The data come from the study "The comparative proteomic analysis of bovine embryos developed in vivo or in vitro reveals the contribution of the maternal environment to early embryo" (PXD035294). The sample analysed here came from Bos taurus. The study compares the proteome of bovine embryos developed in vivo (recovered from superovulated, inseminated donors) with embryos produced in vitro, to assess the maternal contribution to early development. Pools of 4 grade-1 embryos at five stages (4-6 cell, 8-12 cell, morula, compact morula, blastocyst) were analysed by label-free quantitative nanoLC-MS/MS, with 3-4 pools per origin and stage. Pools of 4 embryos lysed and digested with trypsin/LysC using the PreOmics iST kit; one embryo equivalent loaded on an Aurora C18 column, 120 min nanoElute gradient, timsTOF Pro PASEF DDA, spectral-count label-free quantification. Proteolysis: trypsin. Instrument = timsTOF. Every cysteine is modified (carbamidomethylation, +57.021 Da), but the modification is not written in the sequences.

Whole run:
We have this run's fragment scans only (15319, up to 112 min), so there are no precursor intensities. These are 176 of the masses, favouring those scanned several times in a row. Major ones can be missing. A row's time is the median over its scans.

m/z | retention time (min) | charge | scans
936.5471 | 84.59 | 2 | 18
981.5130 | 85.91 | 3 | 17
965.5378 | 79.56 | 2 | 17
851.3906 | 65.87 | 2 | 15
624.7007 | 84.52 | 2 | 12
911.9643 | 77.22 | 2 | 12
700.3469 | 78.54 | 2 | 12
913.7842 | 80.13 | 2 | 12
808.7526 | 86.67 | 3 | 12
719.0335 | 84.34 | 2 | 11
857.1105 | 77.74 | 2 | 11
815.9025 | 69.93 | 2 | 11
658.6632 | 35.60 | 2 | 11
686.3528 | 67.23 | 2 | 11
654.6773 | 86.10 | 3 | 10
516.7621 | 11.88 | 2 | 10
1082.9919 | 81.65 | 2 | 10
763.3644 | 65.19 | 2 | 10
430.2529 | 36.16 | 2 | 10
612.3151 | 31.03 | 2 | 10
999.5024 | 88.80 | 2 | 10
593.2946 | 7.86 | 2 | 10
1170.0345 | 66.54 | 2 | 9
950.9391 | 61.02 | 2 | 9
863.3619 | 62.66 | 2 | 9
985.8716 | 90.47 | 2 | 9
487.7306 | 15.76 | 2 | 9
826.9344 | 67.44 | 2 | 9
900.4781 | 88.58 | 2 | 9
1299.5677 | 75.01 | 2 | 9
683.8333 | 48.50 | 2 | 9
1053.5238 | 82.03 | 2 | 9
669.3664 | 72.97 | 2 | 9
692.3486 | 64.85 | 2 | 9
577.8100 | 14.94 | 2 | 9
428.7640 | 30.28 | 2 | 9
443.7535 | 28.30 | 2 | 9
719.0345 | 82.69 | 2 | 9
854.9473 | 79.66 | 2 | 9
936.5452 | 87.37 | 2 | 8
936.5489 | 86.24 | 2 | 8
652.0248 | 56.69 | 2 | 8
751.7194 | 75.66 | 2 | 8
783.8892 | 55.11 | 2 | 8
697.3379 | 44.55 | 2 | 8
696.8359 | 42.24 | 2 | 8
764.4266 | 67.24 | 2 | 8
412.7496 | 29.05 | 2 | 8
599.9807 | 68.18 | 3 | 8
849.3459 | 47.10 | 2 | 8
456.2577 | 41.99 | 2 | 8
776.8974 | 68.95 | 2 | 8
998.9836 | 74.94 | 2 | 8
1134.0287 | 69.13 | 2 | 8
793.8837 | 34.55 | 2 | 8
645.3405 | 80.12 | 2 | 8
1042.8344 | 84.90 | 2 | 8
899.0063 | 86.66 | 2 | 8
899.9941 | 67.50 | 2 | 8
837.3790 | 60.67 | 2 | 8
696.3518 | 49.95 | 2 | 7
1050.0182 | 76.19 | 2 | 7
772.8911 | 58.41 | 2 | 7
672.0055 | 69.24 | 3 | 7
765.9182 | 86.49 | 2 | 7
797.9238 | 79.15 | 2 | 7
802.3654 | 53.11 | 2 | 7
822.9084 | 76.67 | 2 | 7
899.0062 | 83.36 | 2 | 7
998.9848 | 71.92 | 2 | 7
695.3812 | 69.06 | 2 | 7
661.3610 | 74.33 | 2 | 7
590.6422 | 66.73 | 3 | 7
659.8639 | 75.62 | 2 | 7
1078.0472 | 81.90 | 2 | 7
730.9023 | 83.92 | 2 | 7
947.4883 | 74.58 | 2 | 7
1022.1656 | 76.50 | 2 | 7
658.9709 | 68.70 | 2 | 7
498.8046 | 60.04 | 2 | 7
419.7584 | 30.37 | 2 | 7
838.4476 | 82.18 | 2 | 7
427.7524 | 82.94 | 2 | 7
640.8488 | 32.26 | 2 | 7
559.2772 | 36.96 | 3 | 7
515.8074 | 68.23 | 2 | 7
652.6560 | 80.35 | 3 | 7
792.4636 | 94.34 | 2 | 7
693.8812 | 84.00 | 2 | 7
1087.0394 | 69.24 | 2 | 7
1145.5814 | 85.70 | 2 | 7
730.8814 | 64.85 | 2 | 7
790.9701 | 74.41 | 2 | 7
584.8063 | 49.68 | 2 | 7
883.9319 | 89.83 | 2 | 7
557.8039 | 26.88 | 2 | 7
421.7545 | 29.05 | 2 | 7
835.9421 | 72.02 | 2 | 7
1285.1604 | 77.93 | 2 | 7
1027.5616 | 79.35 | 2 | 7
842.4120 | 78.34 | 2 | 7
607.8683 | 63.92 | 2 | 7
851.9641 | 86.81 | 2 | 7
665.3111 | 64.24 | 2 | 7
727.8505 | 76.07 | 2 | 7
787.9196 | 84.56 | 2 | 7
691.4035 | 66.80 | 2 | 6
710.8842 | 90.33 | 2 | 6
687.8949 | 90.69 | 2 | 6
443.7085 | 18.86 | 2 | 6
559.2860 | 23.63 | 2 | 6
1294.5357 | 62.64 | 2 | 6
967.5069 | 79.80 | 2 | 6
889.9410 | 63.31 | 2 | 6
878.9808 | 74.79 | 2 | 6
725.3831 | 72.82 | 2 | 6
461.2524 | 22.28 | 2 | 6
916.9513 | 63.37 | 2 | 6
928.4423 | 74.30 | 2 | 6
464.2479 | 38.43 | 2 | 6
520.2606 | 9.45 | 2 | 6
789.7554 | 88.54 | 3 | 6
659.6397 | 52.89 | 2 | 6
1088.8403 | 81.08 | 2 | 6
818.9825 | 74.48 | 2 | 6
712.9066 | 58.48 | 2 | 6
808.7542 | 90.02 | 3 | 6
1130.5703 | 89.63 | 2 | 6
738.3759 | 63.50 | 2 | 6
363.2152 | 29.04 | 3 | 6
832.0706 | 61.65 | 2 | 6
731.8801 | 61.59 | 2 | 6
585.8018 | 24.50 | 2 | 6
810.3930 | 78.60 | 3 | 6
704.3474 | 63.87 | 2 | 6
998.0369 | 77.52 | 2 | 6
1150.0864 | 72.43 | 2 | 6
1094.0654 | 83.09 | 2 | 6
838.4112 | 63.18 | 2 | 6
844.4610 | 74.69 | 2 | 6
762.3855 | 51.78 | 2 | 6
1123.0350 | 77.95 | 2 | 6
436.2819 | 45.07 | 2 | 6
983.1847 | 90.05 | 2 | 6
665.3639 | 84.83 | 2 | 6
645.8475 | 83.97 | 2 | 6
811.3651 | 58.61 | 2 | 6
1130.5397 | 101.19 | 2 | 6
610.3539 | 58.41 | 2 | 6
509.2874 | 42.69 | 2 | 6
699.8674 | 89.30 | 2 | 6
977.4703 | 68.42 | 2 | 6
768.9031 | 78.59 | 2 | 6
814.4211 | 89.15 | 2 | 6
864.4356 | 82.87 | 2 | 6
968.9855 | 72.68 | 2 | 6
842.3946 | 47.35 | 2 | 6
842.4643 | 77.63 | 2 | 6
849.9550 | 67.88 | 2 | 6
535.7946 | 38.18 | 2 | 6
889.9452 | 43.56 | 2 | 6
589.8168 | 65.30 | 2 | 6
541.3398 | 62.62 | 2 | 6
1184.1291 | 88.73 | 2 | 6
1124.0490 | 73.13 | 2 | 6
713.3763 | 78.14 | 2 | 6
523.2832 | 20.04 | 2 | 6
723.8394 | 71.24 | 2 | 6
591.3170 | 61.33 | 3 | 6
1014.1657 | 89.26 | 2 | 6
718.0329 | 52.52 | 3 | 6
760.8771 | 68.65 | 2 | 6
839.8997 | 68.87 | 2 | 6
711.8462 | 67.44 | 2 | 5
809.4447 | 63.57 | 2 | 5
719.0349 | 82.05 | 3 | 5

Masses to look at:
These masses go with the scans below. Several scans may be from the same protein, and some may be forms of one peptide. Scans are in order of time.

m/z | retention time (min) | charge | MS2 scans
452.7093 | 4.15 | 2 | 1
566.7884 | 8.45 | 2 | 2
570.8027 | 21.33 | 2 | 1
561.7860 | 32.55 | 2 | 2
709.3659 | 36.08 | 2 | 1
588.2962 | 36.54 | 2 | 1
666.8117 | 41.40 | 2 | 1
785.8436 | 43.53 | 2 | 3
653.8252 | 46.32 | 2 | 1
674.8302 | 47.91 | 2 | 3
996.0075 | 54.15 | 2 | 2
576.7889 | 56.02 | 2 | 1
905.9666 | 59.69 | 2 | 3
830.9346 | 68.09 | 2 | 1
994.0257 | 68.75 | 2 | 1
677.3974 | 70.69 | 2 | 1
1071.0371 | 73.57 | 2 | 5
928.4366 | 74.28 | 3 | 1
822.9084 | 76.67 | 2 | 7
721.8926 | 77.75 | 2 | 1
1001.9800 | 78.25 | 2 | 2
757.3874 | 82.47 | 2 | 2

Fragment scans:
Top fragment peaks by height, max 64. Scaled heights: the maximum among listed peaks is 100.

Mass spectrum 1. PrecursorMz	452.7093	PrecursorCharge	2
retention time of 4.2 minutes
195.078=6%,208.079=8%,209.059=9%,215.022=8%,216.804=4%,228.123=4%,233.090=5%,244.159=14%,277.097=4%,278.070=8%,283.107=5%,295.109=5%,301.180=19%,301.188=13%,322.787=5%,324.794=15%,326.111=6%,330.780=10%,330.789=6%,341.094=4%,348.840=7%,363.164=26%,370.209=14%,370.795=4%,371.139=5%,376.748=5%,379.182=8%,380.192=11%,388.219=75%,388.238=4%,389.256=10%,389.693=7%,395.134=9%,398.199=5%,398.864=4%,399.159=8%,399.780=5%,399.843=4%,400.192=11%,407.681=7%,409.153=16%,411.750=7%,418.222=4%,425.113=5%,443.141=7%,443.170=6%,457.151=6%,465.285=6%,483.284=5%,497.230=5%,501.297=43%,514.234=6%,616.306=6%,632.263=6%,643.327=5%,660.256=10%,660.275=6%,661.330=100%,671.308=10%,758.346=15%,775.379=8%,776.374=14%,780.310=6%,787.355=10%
Matched peaks:
y(3) 301.188
y(4) 388.219
y(5) 501.297
y(6) 661.330
y(7) 775.379
y(4)-H2O 370.209
y(5)-H2O 483.284
y(6)-H2O 643.327
y(7)-NH3 758.346
y(7)-H2O 2+ 379.182
Proposed peptide: ENCISGPK 0.99
From: Aurora kinase A (AURKA, Q2TA06)

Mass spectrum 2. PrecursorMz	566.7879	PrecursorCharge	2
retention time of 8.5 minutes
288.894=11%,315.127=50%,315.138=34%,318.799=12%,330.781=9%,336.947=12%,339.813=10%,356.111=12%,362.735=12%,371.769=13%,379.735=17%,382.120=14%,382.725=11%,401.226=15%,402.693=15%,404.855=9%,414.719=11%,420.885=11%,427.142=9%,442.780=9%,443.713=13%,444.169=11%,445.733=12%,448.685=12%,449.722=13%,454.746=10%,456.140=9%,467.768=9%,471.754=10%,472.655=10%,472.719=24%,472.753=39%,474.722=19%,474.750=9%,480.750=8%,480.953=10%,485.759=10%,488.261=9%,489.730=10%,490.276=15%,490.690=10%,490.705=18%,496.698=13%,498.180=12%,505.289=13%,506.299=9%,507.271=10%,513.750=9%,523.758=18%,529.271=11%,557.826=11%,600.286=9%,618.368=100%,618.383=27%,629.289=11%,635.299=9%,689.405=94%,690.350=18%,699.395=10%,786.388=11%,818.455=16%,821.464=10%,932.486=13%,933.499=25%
Matched peaks:
y(4) 505.289
y(5) 618.383
y(6) 689.405
y(7) 818.455
y(8) 932.486
b(3) 315.127
b(4) 444.169
y(4)-NH3 488.261
b(4)-NH3 427.142
b(5)-NH3 498.180
Proposed peptide: AENEALAMRK 0.99
From: B-cell receptor-associated protein (BCAP31, Q5E9F1)

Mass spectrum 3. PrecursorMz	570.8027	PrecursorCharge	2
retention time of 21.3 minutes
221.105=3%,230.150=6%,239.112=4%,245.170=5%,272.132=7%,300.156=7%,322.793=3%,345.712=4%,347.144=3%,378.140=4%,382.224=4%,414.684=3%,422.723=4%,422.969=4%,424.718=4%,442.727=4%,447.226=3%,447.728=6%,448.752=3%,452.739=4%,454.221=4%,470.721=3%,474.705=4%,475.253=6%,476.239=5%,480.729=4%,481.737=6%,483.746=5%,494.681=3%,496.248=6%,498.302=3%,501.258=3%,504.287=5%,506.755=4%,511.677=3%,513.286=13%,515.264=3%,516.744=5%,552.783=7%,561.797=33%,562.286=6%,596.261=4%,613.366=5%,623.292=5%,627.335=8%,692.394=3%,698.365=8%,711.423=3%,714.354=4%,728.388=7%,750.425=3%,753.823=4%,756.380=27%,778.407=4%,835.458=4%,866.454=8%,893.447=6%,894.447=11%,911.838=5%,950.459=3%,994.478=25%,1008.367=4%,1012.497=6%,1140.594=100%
Matched peaks:
y(8) 2+ 513.286
b(2) 272.132
b(4) 498.302
b(5) 627.335
b(6) 756.380
b(7) 893.447
b(7) 2+ 447.226
b(8) 994.478
y(2)-H2O 230.150
y(4)-H2O 496.248
y(8)-H2O 2+ 504.287
a(6) 728.388
precursor-H2O 2+ 561.797
precursor-NH3 2+ 562.286
precursor 1140.594
Proposed peptide: DRLLEEHTK 0.99
From: B-cell receptor-associated protein (BCAP31, Q5E9F1)

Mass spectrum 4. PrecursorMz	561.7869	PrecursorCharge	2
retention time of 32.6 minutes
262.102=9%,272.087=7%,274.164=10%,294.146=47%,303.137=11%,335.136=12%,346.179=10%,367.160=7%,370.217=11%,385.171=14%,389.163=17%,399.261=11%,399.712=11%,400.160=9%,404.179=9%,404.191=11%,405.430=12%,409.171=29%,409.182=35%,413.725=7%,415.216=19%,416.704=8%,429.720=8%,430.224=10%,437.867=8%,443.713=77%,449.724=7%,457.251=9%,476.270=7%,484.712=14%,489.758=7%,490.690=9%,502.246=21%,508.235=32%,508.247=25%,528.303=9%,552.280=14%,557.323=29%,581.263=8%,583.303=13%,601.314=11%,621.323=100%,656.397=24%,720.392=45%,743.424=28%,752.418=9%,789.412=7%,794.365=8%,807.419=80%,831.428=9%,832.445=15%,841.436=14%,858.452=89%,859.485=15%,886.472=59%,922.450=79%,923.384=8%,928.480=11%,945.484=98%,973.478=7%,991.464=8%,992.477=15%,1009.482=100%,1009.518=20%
Matched peaks:
y(2) 294.146
y(3) 409.171
y(4) 508.235
y(5) 621.323
y(6) 720.392
y(7) 807.419
y(8) 922.450
y(9) 1009.482
b(5) 502.246
y(5)-CH4SO 557.323
y(6)-CH4SO 656.397
y(7)-CH4SO 743.424
y(7)-H2O 789.412
y(8)-CH4SO 858.452
y(9)-CH4SO 945.484
y(9)-H2O 991.464
b(4)-H2O 385.171
internal-SDSV 389.163
internal-SVLV 399.261
internal-DSVL 415.216
Proposed peptide: ISDSVLVDM[Oxidation]K 0.99
From: T-complex protein 1 subunit epsilon (CCT5, F1MWD3)

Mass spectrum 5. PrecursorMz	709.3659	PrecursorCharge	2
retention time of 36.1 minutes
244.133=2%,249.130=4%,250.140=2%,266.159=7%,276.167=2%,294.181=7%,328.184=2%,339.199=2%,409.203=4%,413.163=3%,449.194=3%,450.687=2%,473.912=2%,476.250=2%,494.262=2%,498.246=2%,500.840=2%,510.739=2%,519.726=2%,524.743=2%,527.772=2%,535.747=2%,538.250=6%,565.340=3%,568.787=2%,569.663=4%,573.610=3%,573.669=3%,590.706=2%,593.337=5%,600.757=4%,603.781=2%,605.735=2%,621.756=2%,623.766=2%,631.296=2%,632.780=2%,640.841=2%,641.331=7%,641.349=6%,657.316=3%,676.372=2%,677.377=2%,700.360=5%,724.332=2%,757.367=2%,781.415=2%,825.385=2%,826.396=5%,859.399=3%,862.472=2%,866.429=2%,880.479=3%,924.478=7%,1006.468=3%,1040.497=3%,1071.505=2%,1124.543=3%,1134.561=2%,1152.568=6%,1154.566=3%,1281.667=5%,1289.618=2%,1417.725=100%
Matched peaks:
y(2) 294.181
y(3) 409.203
y(4) 538.250
y(6) 724.332
y(7) 825.385
y(8) 924.478
y(10) 1152.568
y(11) 2+ 640.841
b(2) 266.159
b(4) 494.262
b(5) 593.337
b(7) 781.415
b(8) 880.479
b(10) 1124.543
y(2)-H2O 276.167
y(10)-H2O 1134.561
b(2)-NH3 249.130
b(4)-H2O 476.250
b(6)-H2O 676.372
b(8)-H2O 862.472
a(5) 565.340
precursor-H2O 2+ 700.360
precursor 1417.725
internal-LDV 328.184
Proposed peptide: HKLDVTSVEDFK 0.99
From: T-complex protein 1 subunit epsilon (CCT5, F1MWD3)

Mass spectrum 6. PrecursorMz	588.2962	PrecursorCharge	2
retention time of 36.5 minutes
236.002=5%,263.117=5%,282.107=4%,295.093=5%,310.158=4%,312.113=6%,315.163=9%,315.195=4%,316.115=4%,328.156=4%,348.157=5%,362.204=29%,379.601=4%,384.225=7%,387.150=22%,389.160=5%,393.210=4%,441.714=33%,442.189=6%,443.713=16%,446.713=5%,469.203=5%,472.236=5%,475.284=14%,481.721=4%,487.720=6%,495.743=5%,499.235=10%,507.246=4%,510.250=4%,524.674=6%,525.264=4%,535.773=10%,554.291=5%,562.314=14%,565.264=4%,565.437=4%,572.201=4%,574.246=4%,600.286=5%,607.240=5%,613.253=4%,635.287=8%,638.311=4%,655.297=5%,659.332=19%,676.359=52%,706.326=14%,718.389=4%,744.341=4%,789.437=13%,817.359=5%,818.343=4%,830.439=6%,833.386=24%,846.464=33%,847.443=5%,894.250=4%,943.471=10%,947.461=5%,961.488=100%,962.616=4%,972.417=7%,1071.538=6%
Matched peaks:
y(4) 362.204
y(5) 475.284
y(6) 562.314
y(7) 676.359
y(8) 789.437
y(9) 846.464
y(10) 961.488
b(4) 387.150
y(7)-NH3 659.332
y(10)-H2O 943.471
y(10)-H2O 2+ 472.236
b(3)-H2O 312.113
internal-LNS 315.163
Proposed peptide: DVDGLNSISAGK 0.99
From: C-1-tetrahydrofolate synthase, cytoplasmic (MTHFD1, A4FUD0)

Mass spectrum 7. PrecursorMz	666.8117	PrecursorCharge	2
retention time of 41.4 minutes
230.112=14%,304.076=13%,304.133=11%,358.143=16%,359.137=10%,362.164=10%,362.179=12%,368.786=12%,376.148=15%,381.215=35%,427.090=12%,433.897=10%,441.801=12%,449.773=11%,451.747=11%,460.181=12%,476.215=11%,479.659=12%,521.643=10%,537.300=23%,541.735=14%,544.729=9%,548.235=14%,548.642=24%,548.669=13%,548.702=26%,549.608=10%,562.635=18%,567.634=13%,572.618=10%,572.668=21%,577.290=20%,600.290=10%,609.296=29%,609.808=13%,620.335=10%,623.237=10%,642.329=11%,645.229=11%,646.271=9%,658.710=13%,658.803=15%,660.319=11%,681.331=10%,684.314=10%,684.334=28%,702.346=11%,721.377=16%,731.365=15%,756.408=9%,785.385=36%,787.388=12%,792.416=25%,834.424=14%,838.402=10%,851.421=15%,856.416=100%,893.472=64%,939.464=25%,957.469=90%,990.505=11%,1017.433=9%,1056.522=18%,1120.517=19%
Matched peaks:
y(3) 381.215
y(5) 537.300
y(6) 684.334
y(7) 785.385
y(8) 856.416
y(9) 957.469
y(10) 1120.517
y(11) 2+ 609.296
b(3) 376.148
b(5) 548.235
y(6)-CH4SO 620.335
y(8)-CH4SO 792.416
y(8)-H2O 838.402
y(9)-CH4SO 893.472
y(9)-H2O 939.464
y(11)-H2O 2+ 600.290
b(3)-H2O 358.143
internal-M[Oxidation]VG 304.133
Proposed peptide: DPYTATM[Oxidation]VGFSK 0.99
From: TBC1 domain family member 15 (TBC1D15, A0A3Q1MTW0)

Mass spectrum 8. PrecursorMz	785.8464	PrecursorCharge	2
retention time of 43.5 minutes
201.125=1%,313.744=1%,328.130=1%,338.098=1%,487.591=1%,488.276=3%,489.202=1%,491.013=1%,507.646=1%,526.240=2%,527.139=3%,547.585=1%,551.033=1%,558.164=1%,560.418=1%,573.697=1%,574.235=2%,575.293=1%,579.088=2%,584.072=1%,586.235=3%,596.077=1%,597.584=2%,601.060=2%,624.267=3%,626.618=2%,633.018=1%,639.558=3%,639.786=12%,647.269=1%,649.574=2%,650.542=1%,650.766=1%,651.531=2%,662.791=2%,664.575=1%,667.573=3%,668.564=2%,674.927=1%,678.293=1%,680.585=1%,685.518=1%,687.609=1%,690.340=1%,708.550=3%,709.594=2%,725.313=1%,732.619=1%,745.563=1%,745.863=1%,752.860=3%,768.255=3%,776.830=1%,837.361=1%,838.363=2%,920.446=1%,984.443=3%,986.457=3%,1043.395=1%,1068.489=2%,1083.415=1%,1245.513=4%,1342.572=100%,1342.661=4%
Matched peaks:
y(6) 488.276
y(8) 690.340
y(9) 837.361
y(10) 984.443
y(12) 1245.513
y(13) 1342.572
b(9) 1083.415
y(10)-CH4SO 920.446
y(13)-H2O 2+ 662.791
a(2) 201.125
precursor-H2O 2+ 776.830
Proposed peptide: DIPNM[Oxidation]FM[Oxidation]DSAGGVGK 0.90
From: Erlin-2 (ERLIN2, Q1RMU4)

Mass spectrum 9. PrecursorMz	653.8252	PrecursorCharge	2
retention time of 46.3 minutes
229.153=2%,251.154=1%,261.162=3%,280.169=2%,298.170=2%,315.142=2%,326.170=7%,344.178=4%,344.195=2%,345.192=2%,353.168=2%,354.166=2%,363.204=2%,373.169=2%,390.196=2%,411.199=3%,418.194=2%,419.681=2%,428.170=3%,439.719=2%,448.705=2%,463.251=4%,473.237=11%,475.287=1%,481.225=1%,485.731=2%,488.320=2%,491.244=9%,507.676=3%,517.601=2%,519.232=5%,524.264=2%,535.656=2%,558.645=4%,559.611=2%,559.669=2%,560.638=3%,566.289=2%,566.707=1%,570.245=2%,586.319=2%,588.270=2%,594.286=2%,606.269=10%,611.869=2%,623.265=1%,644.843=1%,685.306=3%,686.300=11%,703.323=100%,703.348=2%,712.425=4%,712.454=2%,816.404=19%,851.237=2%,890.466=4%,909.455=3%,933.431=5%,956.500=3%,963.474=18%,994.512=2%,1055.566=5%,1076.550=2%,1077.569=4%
Matched peaks:
y(3) 390.196
y(4) 519.232
y(5) 606.269
y(6) 703.323
y(7) 816.404
y(8) 963.474
y(9) 1076.550
b(3) 344.178
b(4) 491.244
y(3)-NH3 373.169
y(5)-H2O 588.270
y(6)-H2O 685.306
y(6)-NH3 686.300
b(3)-H2O 326.170
b(4)-H2O 473.237
b(5)-H2O 586.319
a(4) 463.251
internal-TLFI 475.287
Proposed peptide: ETLFIPSENEK 0.99
From: Peptide-N(4)-(N-acetyl-beta-glucosaminyl)asparagine amidase (NGLY1, E1BKB2)
Likely co-fragmented peptide: HLVDEPQNLIK [z=2] - b(5) 594.286, y(6) 712.425, b(8) 933.431, y(8) 956.500, y(9) 1055.566

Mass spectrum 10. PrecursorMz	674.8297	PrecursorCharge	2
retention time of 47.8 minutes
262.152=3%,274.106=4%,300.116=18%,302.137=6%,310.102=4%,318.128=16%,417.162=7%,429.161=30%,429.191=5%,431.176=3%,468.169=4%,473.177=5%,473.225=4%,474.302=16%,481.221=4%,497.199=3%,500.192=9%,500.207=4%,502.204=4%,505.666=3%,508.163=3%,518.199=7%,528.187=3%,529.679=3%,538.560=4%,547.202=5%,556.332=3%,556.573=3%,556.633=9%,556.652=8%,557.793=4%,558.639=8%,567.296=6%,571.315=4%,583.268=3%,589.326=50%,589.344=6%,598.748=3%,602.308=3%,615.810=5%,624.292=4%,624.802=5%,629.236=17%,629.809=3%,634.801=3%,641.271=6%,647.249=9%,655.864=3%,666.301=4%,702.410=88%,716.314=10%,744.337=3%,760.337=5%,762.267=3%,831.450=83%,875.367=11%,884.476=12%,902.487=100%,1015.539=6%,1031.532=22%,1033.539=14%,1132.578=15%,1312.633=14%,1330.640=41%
Matched peaks:
y(2) 262.152
y(4) 474.302
y(5) 589.326
y(6) 702.410
y(7) 831.450
y(8) 902.487
y(9) 1031.532
y(10) 1132.578
b(3) 318.128
b(5) 518.199
b(6) 647.249
b(7) 760.337
b(8) 875.367
y(5)-H2O 571.315
y(8)-H2O 884.476
y(10)-H2O 2+ 557.793
b(3)-H2O 300.116
b(4)-H2O 429.161
b(5)-H2O 500.192
b(6)-H2O 629.236
internal-DTEA 417.162
internal-TEAE 431.176
Proposed peptide: TDTEAELDLVSR 0.99
From: C-1-tetrahydrofolate synthase, cytoplasmic (MTHFD1, A4FUD0)

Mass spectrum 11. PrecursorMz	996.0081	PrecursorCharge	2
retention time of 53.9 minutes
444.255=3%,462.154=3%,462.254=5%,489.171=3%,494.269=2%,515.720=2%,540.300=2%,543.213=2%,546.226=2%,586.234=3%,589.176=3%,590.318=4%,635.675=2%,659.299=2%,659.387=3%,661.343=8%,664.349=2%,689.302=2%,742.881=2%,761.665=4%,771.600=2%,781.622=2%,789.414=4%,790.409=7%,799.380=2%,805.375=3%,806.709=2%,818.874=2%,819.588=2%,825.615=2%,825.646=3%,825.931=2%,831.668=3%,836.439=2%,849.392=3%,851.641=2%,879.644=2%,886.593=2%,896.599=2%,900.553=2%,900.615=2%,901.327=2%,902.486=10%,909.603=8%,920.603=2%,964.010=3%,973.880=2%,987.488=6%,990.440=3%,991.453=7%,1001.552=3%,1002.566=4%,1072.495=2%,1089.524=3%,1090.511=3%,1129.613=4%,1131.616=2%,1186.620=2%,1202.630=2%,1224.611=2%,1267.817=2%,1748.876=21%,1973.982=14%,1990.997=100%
Matched peaks:
y(4) 462.254
y(5) 590.318
y(6) 661.343
y(7) 789.414
y(8) 902.486
y(9) 1001.552
y(10) 1129.613
y(11) 1186.620
y(16) 1748.876
b(7) 805.375
b(9) 990.440
b(10) 1089.524
b(11) 1202.630
b(6)-H2O 659.299
b(10)-NH3 1072.495
precursor-CH4SO 2+ 964.010
precursor-NH3 2+ 987.488
precursor 1990.997
Proposed peptide: LELSSM[Oxidation]QGQVIQAQDSLK 0.99
From: Early endosome antigen 1 (EEA1, A0AAA9T7M1)

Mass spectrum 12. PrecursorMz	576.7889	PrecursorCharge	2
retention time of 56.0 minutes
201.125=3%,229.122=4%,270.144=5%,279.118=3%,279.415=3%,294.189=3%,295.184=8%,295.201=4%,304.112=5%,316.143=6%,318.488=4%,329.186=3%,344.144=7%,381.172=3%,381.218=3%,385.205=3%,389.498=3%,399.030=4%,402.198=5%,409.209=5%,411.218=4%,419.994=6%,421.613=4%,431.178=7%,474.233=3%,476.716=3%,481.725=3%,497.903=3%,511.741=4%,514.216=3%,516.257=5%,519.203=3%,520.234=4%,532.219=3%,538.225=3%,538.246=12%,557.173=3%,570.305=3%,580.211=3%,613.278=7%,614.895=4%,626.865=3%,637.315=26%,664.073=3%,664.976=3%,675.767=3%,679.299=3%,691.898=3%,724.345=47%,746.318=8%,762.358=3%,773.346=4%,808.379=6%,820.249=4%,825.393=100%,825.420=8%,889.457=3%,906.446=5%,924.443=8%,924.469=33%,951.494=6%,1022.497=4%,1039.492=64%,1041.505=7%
Compared with scan 5, this peptide measures about 265.15 Da lighter. Shared peaks include scan 5's y(3), y(4), y(6), y(7) and y(8). Shifted by that mass: that scan's b(7) to 516.257 (b(5) here).
Matched peaks:
y(3) 409.209
y(4) 538.246
y(5) 637.315
y(6) 724.345
y(7) 825.393
y(8) 924.469
y(9) 1039.492
b(2) 229.122
b(5) 516.257
y(4)-H2O 520.234
y(7)-NH3 808.379
y(8)-H2O 906.446
y(9)-NH3 2+ 511.741
b(4)-H2O 411.218
a(2) 201.125
internal-VED 344.144
internal-SVED 431.178
Proposed peptide: LDVTSVEDFK 0.99
From: T-complex protein 1 subunit epsilon (CCT5, F1MWD3)

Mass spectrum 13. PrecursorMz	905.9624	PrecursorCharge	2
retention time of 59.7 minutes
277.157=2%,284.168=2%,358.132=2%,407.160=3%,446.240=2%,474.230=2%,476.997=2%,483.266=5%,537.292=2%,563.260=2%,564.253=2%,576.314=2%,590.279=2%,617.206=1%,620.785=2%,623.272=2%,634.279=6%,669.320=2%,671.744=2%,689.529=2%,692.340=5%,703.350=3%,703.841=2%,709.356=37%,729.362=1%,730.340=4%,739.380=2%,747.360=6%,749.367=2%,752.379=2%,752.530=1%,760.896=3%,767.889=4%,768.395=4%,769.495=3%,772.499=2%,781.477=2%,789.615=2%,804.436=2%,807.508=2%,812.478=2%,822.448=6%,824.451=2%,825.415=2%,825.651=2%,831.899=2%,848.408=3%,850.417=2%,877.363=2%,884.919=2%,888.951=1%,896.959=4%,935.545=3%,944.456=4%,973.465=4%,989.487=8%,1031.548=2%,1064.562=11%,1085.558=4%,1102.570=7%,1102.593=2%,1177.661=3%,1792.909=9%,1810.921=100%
Matched peaks:
y(2) 284.168
y(4) 483.266
y(6) 709.356
y(7) 822.448
y(9) 1064.562
y(10) 1177.661
y(13) 2+ 739.380
y(14) 2+ 767.889
b(2) 277.157
b(6) 634.279
b(7) 747.360
b(9) 989.487
b(10) 1102.570
y(6)-NH3 692.340
y(7)-H2O 804.436
b(7)-H2O 729.362
b(7)-NH3 730.340
b(10)-NH3 1085.558
precursor-H2O 2+ 896.959
precursor 1810.921
internal-GADN 358.132
y(14) 2+ isotope 768.395
Proposed peptide: IYGADNIELLPEAQHK 0.99
From: C-1-tetrahydrofolate synthase, cytoplasmic (MTHFD1, A4FUD0)

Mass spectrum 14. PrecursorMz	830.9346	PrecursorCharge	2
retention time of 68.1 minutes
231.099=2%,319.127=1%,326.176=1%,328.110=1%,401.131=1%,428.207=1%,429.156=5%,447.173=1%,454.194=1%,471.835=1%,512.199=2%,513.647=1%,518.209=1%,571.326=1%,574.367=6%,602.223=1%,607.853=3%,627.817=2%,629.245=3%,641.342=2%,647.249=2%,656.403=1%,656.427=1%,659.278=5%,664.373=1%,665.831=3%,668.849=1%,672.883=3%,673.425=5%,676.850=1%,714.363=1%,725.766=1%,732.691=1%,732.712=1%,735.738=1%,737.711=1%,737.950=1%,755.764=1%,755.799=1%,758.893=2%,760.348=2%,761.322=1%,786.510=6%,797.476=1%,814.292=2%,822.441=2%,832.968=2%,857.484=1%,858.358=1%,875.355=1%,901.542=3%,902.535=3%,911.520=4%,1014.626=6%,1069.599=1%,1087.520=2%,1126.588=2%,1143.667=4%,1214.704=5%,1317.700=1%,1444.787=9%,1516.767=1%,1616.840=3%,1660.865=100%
Compared with scan 10, the neutral mass is about 312.21 Da heavier. The peaks in common include scan 10's b(5), b(6), b(7) and b(8). Moved by the same mass: scan 10's y(2) to 574.367 (y(5) here), y(4) to 786.510 (y(7) here), y(5) to 901.542 (y(8) here), y(6) to 1014.626 (y(9) here), y(7) to 1143.667 (y(10) here).
Matched peaks:
y(5) 574.367
y(6) 673.425
y(7) 786.510
y(8) 901.542
y(9) 1014.626
y(10) 1143.667
y(11) 1214.704
y(11) 2+ 607.853
y(13) 1444.787
b(4) 447.173
b(5) 518.209
b(6) 647.249
b(7) 760.348
b(8) 875.355
b(10) 1087.520
b(12) 2+ 665.831
y(6)-NH3 656.403
b(4)-H2O 429.156
b(6)-H2O 629.245
precursor-NH3 2+ 822.441
precursor 1660.865
Proposed peptide: TDTEAELDLVSRLAK 0.99
From: C-1-tetrahydrofolate synthase, cytoplasmic (MTHFD1, A4FUD0)

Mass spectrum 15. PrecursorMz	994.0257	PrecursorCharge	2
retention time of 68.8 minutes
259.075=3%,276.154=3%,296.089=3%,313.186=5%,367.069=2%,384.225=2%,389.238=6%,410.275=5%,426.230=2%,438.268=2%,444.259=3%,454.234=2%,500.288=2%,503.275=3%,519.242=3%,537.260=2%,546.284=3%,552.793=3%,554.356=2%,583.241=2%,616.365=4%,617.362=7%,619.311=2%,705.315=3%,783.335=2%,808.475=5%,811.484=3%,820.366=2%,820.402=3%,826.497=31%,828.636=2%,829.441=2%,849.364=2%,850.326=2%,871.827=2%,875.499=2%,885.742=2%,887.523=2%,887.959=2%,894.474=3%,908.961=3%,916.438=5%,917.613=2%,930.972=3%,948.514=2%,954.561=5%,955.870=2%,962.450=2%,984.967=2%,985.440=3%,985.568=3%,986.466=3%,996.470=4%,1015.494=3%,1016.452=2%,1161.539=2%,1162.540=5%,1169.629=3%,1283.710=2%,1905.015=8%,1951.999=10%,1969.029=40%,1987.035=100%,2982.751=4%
Matched peaks:
y(2) 276.154
y(3) 389.238
y(4) 503.275
y(5) 616.365
y(7) 826.497
y(8) 954.561
y(10) 1169.629
y(16) 2+ 894.474
b(3) 313.186
b(4) 384.225
b(7) 705.315
b(11) 1161.539
y(7)-H2O 808.475
y(15)-NH3 2+ 829.441
b(5)-NH3 454.234
b(10)-H2O 1015.494
b(10)-NH3 1016.452
precursor 1987.035
internal-PILN 438.268
Proposed peptide: QALASM[Oxidation]SLNTQPILNLEK 0.99
From: MAP kinase-activating death domain protein (MADD, A0AAA9S059)

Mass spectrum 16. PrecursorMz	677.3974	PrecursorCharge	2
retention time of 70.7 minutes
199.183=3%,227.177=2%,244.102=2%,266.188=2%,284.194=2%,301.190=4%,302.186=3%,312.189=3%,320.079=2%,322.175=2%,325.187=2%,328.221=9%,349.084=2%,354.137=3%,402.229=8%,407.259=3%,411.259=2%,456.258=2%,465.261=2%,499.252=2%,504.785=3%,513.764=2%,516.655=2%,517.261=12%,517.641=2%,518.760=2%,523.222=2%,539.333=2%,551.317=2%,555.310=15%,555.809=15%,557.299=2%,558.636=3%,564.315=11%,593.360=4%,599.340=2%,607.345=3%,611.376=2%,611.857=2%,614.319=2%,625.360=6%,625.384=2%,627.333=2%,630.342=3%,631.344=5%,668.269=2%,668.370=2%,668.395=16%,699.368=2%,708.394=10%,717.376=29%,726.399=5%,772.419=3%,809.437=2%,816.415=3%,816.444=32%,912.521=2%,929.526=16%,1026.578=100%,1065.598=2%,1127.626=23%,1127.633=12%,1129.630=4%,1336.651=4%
Matched peaks:
y(3) 301.190
y(4) 402.229
y(5) 517.261
y(6) 630.342
y(7) 717.376
y(8) 816.444
y(9) 929.526
y(9) 2+ 465.261
y(10) 1026.578
y(11) 1127.633
y(11) 2+ 564.315
b(2) 227.177
b(3) 328.221
y(5)-H2O 499.252
y(7)-H2O 699.368
y(9)-H2O 2+ 456.258
y(10)-H2O 2+ 504.785
y(11)-H2O 2+ 555.310
y(11)-NH3 2+ 555.809
y(12)-H2O 2+ 611.857
b(4)-H2O 407.259
a(2) 199.183
precursor-H2O 2+ 668.395
internal-LTP 312.189
internal-TPLV 411.259
Proposed peptide: ILTPLVSLDTPGK 0.99
From: Glyoxalase domain-containing protein 4 (GLOD4, A0AAF6DM94)

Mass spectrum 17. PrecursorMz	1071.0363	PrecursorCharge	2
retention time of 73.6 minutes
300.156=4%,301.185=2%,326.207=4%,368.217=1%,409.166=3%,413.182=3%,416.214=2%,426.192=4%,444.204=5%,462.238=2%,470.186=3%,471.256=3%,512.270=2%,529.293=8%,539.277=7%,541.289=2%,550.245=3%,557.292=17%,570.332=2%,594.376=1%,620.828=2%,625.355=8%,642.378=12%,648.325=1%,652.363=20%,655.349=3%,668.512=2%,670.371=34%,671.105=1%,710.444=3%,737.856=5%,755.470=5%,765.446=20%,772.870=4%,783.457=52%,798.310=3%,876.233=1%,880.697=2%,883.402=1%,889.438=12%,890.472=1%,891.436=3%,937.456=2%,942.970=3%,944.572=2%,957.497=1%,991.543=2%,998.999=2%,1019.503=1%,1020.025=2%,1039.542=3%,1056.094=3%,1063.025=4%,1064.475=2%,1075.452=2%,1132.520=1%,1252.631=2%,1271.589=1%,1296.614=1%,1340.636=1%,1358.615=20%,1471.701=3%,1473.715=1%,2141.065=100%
Matched peaks:
y(3) 301.185
y(9) 889.438
y(11) 1132.520
y(13) 1358.615
y(14) 1471.701
y(19) 2+ 998.999
b(5) 444.204
b(6) 557.292
b(7) 670.371
b(8) 783.457
b(12) 1252.631
b(5)-H2O 426.192
b(6)-H2O 539.277
b(7)-H2O 652.363
b(8)-H2O 765.446
b(10)-H2O 991.543
a(5) 416.214
a(6) 529.293
a(7) 642.378
precursor 2141.065
internal-PENE 470.186
Proposed peptide: SGLGELILPENEPGSSIM[Oxidation]PGK 0.90
From: Fumarate hydratase, mitochondrial (FH, Q148D3)

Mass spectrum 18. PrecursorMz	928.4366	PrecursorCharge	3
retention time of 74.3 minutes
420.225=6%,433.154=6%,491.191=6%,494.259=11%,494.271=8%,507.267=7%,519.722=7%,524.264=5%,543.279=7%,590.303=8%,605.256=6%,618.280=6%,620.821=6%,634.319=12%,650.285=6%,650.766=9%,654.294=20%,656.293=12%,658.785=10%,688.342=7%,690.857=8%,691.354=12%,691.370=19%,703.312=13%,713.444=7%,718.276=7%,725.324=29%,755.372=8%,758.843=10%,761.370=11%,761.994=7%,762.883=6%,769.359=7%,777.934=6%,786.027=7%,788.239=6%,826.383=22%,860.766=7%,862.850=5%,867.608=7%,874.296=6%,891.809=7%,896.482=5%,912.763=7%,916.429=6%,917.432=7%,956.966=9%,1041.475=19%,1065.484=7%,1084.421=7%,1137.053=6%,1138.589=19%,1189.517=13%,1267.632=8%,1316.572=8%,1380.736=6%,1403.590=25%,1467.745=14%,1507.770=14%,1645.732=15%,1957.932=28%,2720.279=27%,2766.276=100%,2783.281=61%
Matched peaks:
y(4) 494.259
y(5) 654.294
y(6) 725.324
y(7) 826.383
y(9) 1041.475
y(12) 1316.572
y(12) 2+ 658.785
y(13) 1403.590
y(14) 2+ 758.843
y(15) 1645.732
b(11) 1138.589
b(12) 1267.632
b(12) 2+ 634.319
b(13) 1380.736
b(13) 2+ 690.857
b(14) 1467.745
b(15) 2+ 762.883
b(19) 1957.932
y(12)-NH3 2+ 650.285
b(13) 2+ isotope 691.354
Proposed peptide: FEALAAHDALVELSGAM[Oxidation]NTTACSLM[Oxidation]K 0.90
From: Fumarate hydratase, mitochondrial (FH, Q148D3)

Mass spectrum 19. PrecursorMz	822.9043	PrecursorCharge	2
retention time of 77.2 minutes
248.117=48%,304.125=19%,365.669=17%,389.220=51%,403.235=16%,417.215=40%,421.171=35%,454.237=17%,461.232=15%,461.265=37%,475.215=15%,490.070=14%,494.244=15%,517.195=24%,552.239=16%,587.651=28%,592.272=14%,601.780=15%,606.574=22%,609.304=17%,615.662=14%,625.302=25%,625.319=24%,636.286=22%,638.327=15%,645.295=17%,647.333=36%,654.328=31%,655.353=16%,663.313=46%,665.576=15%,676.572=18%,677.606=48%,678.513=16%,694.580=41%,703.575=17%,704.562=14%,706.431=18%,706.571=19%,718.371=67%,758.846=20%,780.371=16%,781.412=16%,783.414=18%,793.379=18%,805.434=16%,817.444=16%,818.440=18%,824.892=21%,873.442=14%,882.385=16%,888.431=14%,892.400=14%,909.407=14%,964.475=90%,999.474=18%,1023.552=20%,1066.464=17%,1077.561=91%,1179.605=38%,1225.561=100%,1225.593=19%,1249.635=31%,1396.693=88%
Matched peaks:
y(5) 461.265
y(7) 647.333
y(8) 718.371
y(9) 817.444
y(10) 964.475
y(11) 1077.561
y(13)-H2O 2+ 654.328
b(6)-H2O 663.313
b(8)-H2O 909.407
Proposed peptide: GFDFTLM[Oxidation]VAGESGLGK 0.90
From: Septin-1 (SEPTIN1, A5PJU9) (or a close relative)

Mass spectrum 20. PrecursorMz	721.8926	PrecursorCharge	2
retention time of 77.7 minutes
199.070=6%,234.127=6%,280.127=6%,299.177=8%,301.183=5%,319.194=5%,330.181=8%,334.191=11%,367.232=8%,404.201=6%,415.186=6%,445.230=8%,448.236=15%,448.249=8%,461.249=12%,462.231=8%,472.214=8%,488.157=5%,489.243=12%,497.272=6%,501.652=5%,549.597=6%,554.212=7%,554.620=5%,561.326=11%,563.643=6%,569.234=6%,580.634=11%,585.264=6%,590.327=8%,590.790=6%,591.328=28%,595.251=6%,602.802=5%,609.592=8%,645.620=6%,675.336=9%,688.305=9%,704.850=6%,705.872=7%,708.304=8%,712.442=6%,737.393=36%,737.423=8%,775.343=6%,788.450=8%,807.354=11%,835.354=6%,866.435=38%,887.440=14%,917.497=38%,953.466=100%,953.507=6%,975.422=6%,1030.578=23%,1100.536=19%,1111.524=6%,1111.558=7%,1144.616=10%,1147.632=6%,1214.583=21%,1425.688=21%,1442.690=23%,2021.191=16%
Matched peaks:
y(3) 319.194
y(4) 448.236
y(5) 561.326
y(7) 788.450
y(8) 917.497
y(9) 1030.578
y(10) 1144.616
b(3) 299.177
y(3)-H2O 301.183
Proposed peptide: ANLNLENLLEATK 0.99
From: Kinesin-like protein KIF15 (KIF15, A0AAA9T2V7)
Likely co-fragmented peptide: AGVNFSEFTGVWK [z=2] - b(5) 489.243, y(5) 590.327, y(6) 737.393, y(7) 866.435, y(8) 953.466, y(9) 1100.536, y(10) 1214.583

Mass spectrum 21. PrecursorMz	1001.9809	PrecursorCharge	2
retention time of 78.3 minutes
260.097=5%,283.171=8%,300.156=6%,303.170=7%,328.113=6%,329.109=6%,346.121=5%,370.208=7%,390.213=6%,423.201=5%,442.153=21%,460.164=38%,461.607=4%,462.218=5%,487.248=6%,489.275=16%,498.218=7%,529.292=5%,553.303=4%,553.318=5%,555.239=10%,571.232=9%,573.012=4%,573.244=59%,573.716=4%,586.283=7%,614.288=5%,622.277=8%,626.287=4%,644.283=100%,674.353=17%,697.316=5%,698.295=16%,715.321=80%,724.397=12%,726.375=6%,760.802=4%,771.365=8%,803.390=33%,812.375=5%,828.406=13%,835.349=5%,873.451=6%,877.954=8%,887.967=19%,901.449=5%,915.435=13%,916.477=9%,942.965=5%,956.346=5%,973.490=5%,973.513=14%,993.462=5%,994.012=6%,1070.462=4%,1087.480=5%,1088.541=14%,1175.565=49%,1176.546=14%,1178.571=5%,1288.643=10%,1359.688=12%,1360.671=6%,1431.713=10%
Matched peaks:
y(3) 303.170
y(4) 390.213
y(5) 489.275
y(7) 674.353
y(8) 803.390
y(9) 916.477
y(10) 973.513
y(10) 2+ 487.248
y(11) 1088.541
y(12) 1175.565
y(13) 1288.643
y(14) 1359.688
b(3) 346.121
b(4) 460.164
b(5) 573.244
b(6) 644.283
b(7) 715.321
b(8) 828.406
b(9) 915.435
b(11) 1087.480
b(3)-H2O 328.113
b(4)-H2O 442.153
b(5)-H2O 555.239
b(7)-H2O 697.316
b(7)-NH3 698.295
b(11)-NH3 1070.462
precursor-NH3 2+ 993.462
internal-NLAA 370.208
Proposed peptide: [Acetyl]-SESNLAALSDGLEGQVSGAR 0.99
From: 2-hydroxyacyl-CoA lyase 1 (HACL1, F1MVP8)

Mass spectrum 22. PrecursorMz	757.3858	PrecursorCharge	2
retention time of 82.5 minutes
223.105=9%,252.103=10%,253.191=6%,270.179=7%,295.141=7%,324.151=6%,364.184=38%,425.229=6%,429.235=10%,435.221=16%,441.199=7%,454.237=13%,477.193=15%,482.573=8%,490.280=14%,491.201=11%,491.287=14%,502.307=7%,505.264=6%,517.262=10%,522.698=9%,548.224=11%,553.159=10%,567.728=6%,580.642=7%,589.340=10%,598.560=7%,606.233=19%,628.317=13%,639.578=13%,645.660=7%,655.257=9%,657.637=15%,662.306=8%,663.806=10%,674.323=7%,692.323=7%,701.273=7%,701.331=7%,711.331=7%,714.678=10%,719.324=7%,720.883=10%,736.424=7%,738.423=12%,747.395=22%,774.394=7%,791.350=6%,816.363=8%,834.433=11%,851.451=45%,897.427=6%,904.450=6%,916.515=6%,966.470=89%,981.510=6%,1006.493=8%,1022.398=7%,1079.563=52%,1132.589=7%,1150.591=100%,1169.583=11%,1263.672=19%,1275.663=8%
Matched peaks:
y(4) 490.280
y(6) 736.424
y(7) 851.451
y(8) 966.470
y(9) 1079.563
y(10) 1150.591
y(11) 1263.672
b(3) 364.184
b(4) 435.221
y(10)-H2O 1132.589
a(2) 223.105
internal-DDFV 477.193
Proposed peptide: SYIALDDFVEITK 0.99
From: Wolframin (WFS1, G3N348)

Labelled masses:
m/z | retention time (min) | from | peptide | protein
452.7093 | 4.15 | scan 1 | ENCISGPK | AURKA
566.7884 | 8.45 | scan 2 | AENEALAMRK | BCAP31
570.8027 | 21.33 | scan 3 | DRLLEEHTK | BCAP31
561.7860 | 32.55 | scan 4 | ISDSVLVDM[Oxidation]K | CCT5
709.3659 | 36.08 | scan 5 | HKLDVTSVEDFK | CCT5
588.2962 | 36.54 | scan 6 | DVDGLNSISAGK | MTHFD1
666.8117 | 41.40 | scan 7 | DPYTATM[Oxidation]VGFSK | TBC1D15
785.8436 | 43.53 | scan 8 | DIPNM[Oxidation]FM[Oxidation]DSAGGVGK | ERLIN2
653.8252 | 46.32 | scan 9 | ETLFIPSENEK | NGLY1
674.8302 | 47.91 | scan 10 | TDTEAELDLVSR | MTHFD1
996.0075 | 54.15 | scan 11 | LELSSM[Oxidation]QGQVIQAQDSLK | EEA1
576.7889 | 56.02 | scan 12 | LDVTSVEDFK | CCT5
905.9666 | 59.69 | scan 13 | IYGADNIELLPEAQHK | MTHFD1
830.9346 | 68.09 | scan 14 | TDTEAELDLVSRLAK | MTHFD1
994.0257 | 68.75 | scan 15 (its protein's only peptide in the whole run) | QALASM[Oxidation]SLNTQPILNLEK | MADD (rests on one peptide)
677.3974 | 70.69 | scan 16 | ILTPLVSLDTPGK | GLOD4
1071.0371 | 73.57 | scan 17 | SGLGELILPENEPGSSIM[Oxidation]PGK | Fumarate hydratase, mitochondrial (Q148D3)
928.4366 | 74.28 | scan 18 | FEALAAHDALVELSGAM[Oxidation]NTTACSLM[Oxidation]K | Fumarate hydratase, mitochondrial (Q148D3)
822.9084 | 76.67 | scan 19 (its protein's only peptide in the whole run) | GFDFTLM[Oxidation]VAGESGLGK | SEPTIN1 (or a close relative) (rests on one peptide)
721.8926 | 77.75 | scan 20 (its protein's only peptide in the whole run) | ANLNLENLLEATK | KIF15 (rests on one peptide)
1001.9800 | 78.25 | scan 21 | [Acetyl]-SESNLAALSDGLEGQVSGAR | HACL1
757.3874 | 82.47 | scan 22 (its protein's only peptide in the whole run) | SYIALDDFVEITK | WFS1 (rests on one peptide)

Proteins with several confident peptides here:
- Scans 2 and 3: 2 peptides of B-cell receptor-associated protein (BCAP31, Q5E9F1). These scans cover residues 204-213 and 223-231 of its 245 residues.
- Scans 4, 5 and 12: 3 peptides of T-complex protein 1 subunit epsilon (CCT5, F1MWD3). These scans cover residues 151-160 and 264-275 of its 541 residues.
- Scans 6, 10, 13 and 14: 4 peptides of C-1-tetrahydrofolate synthase, cytoplasmic (MTHFD1, A4FUD0). These scans cover residues 123-134, 761-775 and 833-848 of its 935 residues.
- Scans 17 and 18: 2 peptides of Fumarate hydratase, mitochondrial (FH, Q148D3). These scans cover residues 312-337 and 351-371 of its 510 residues.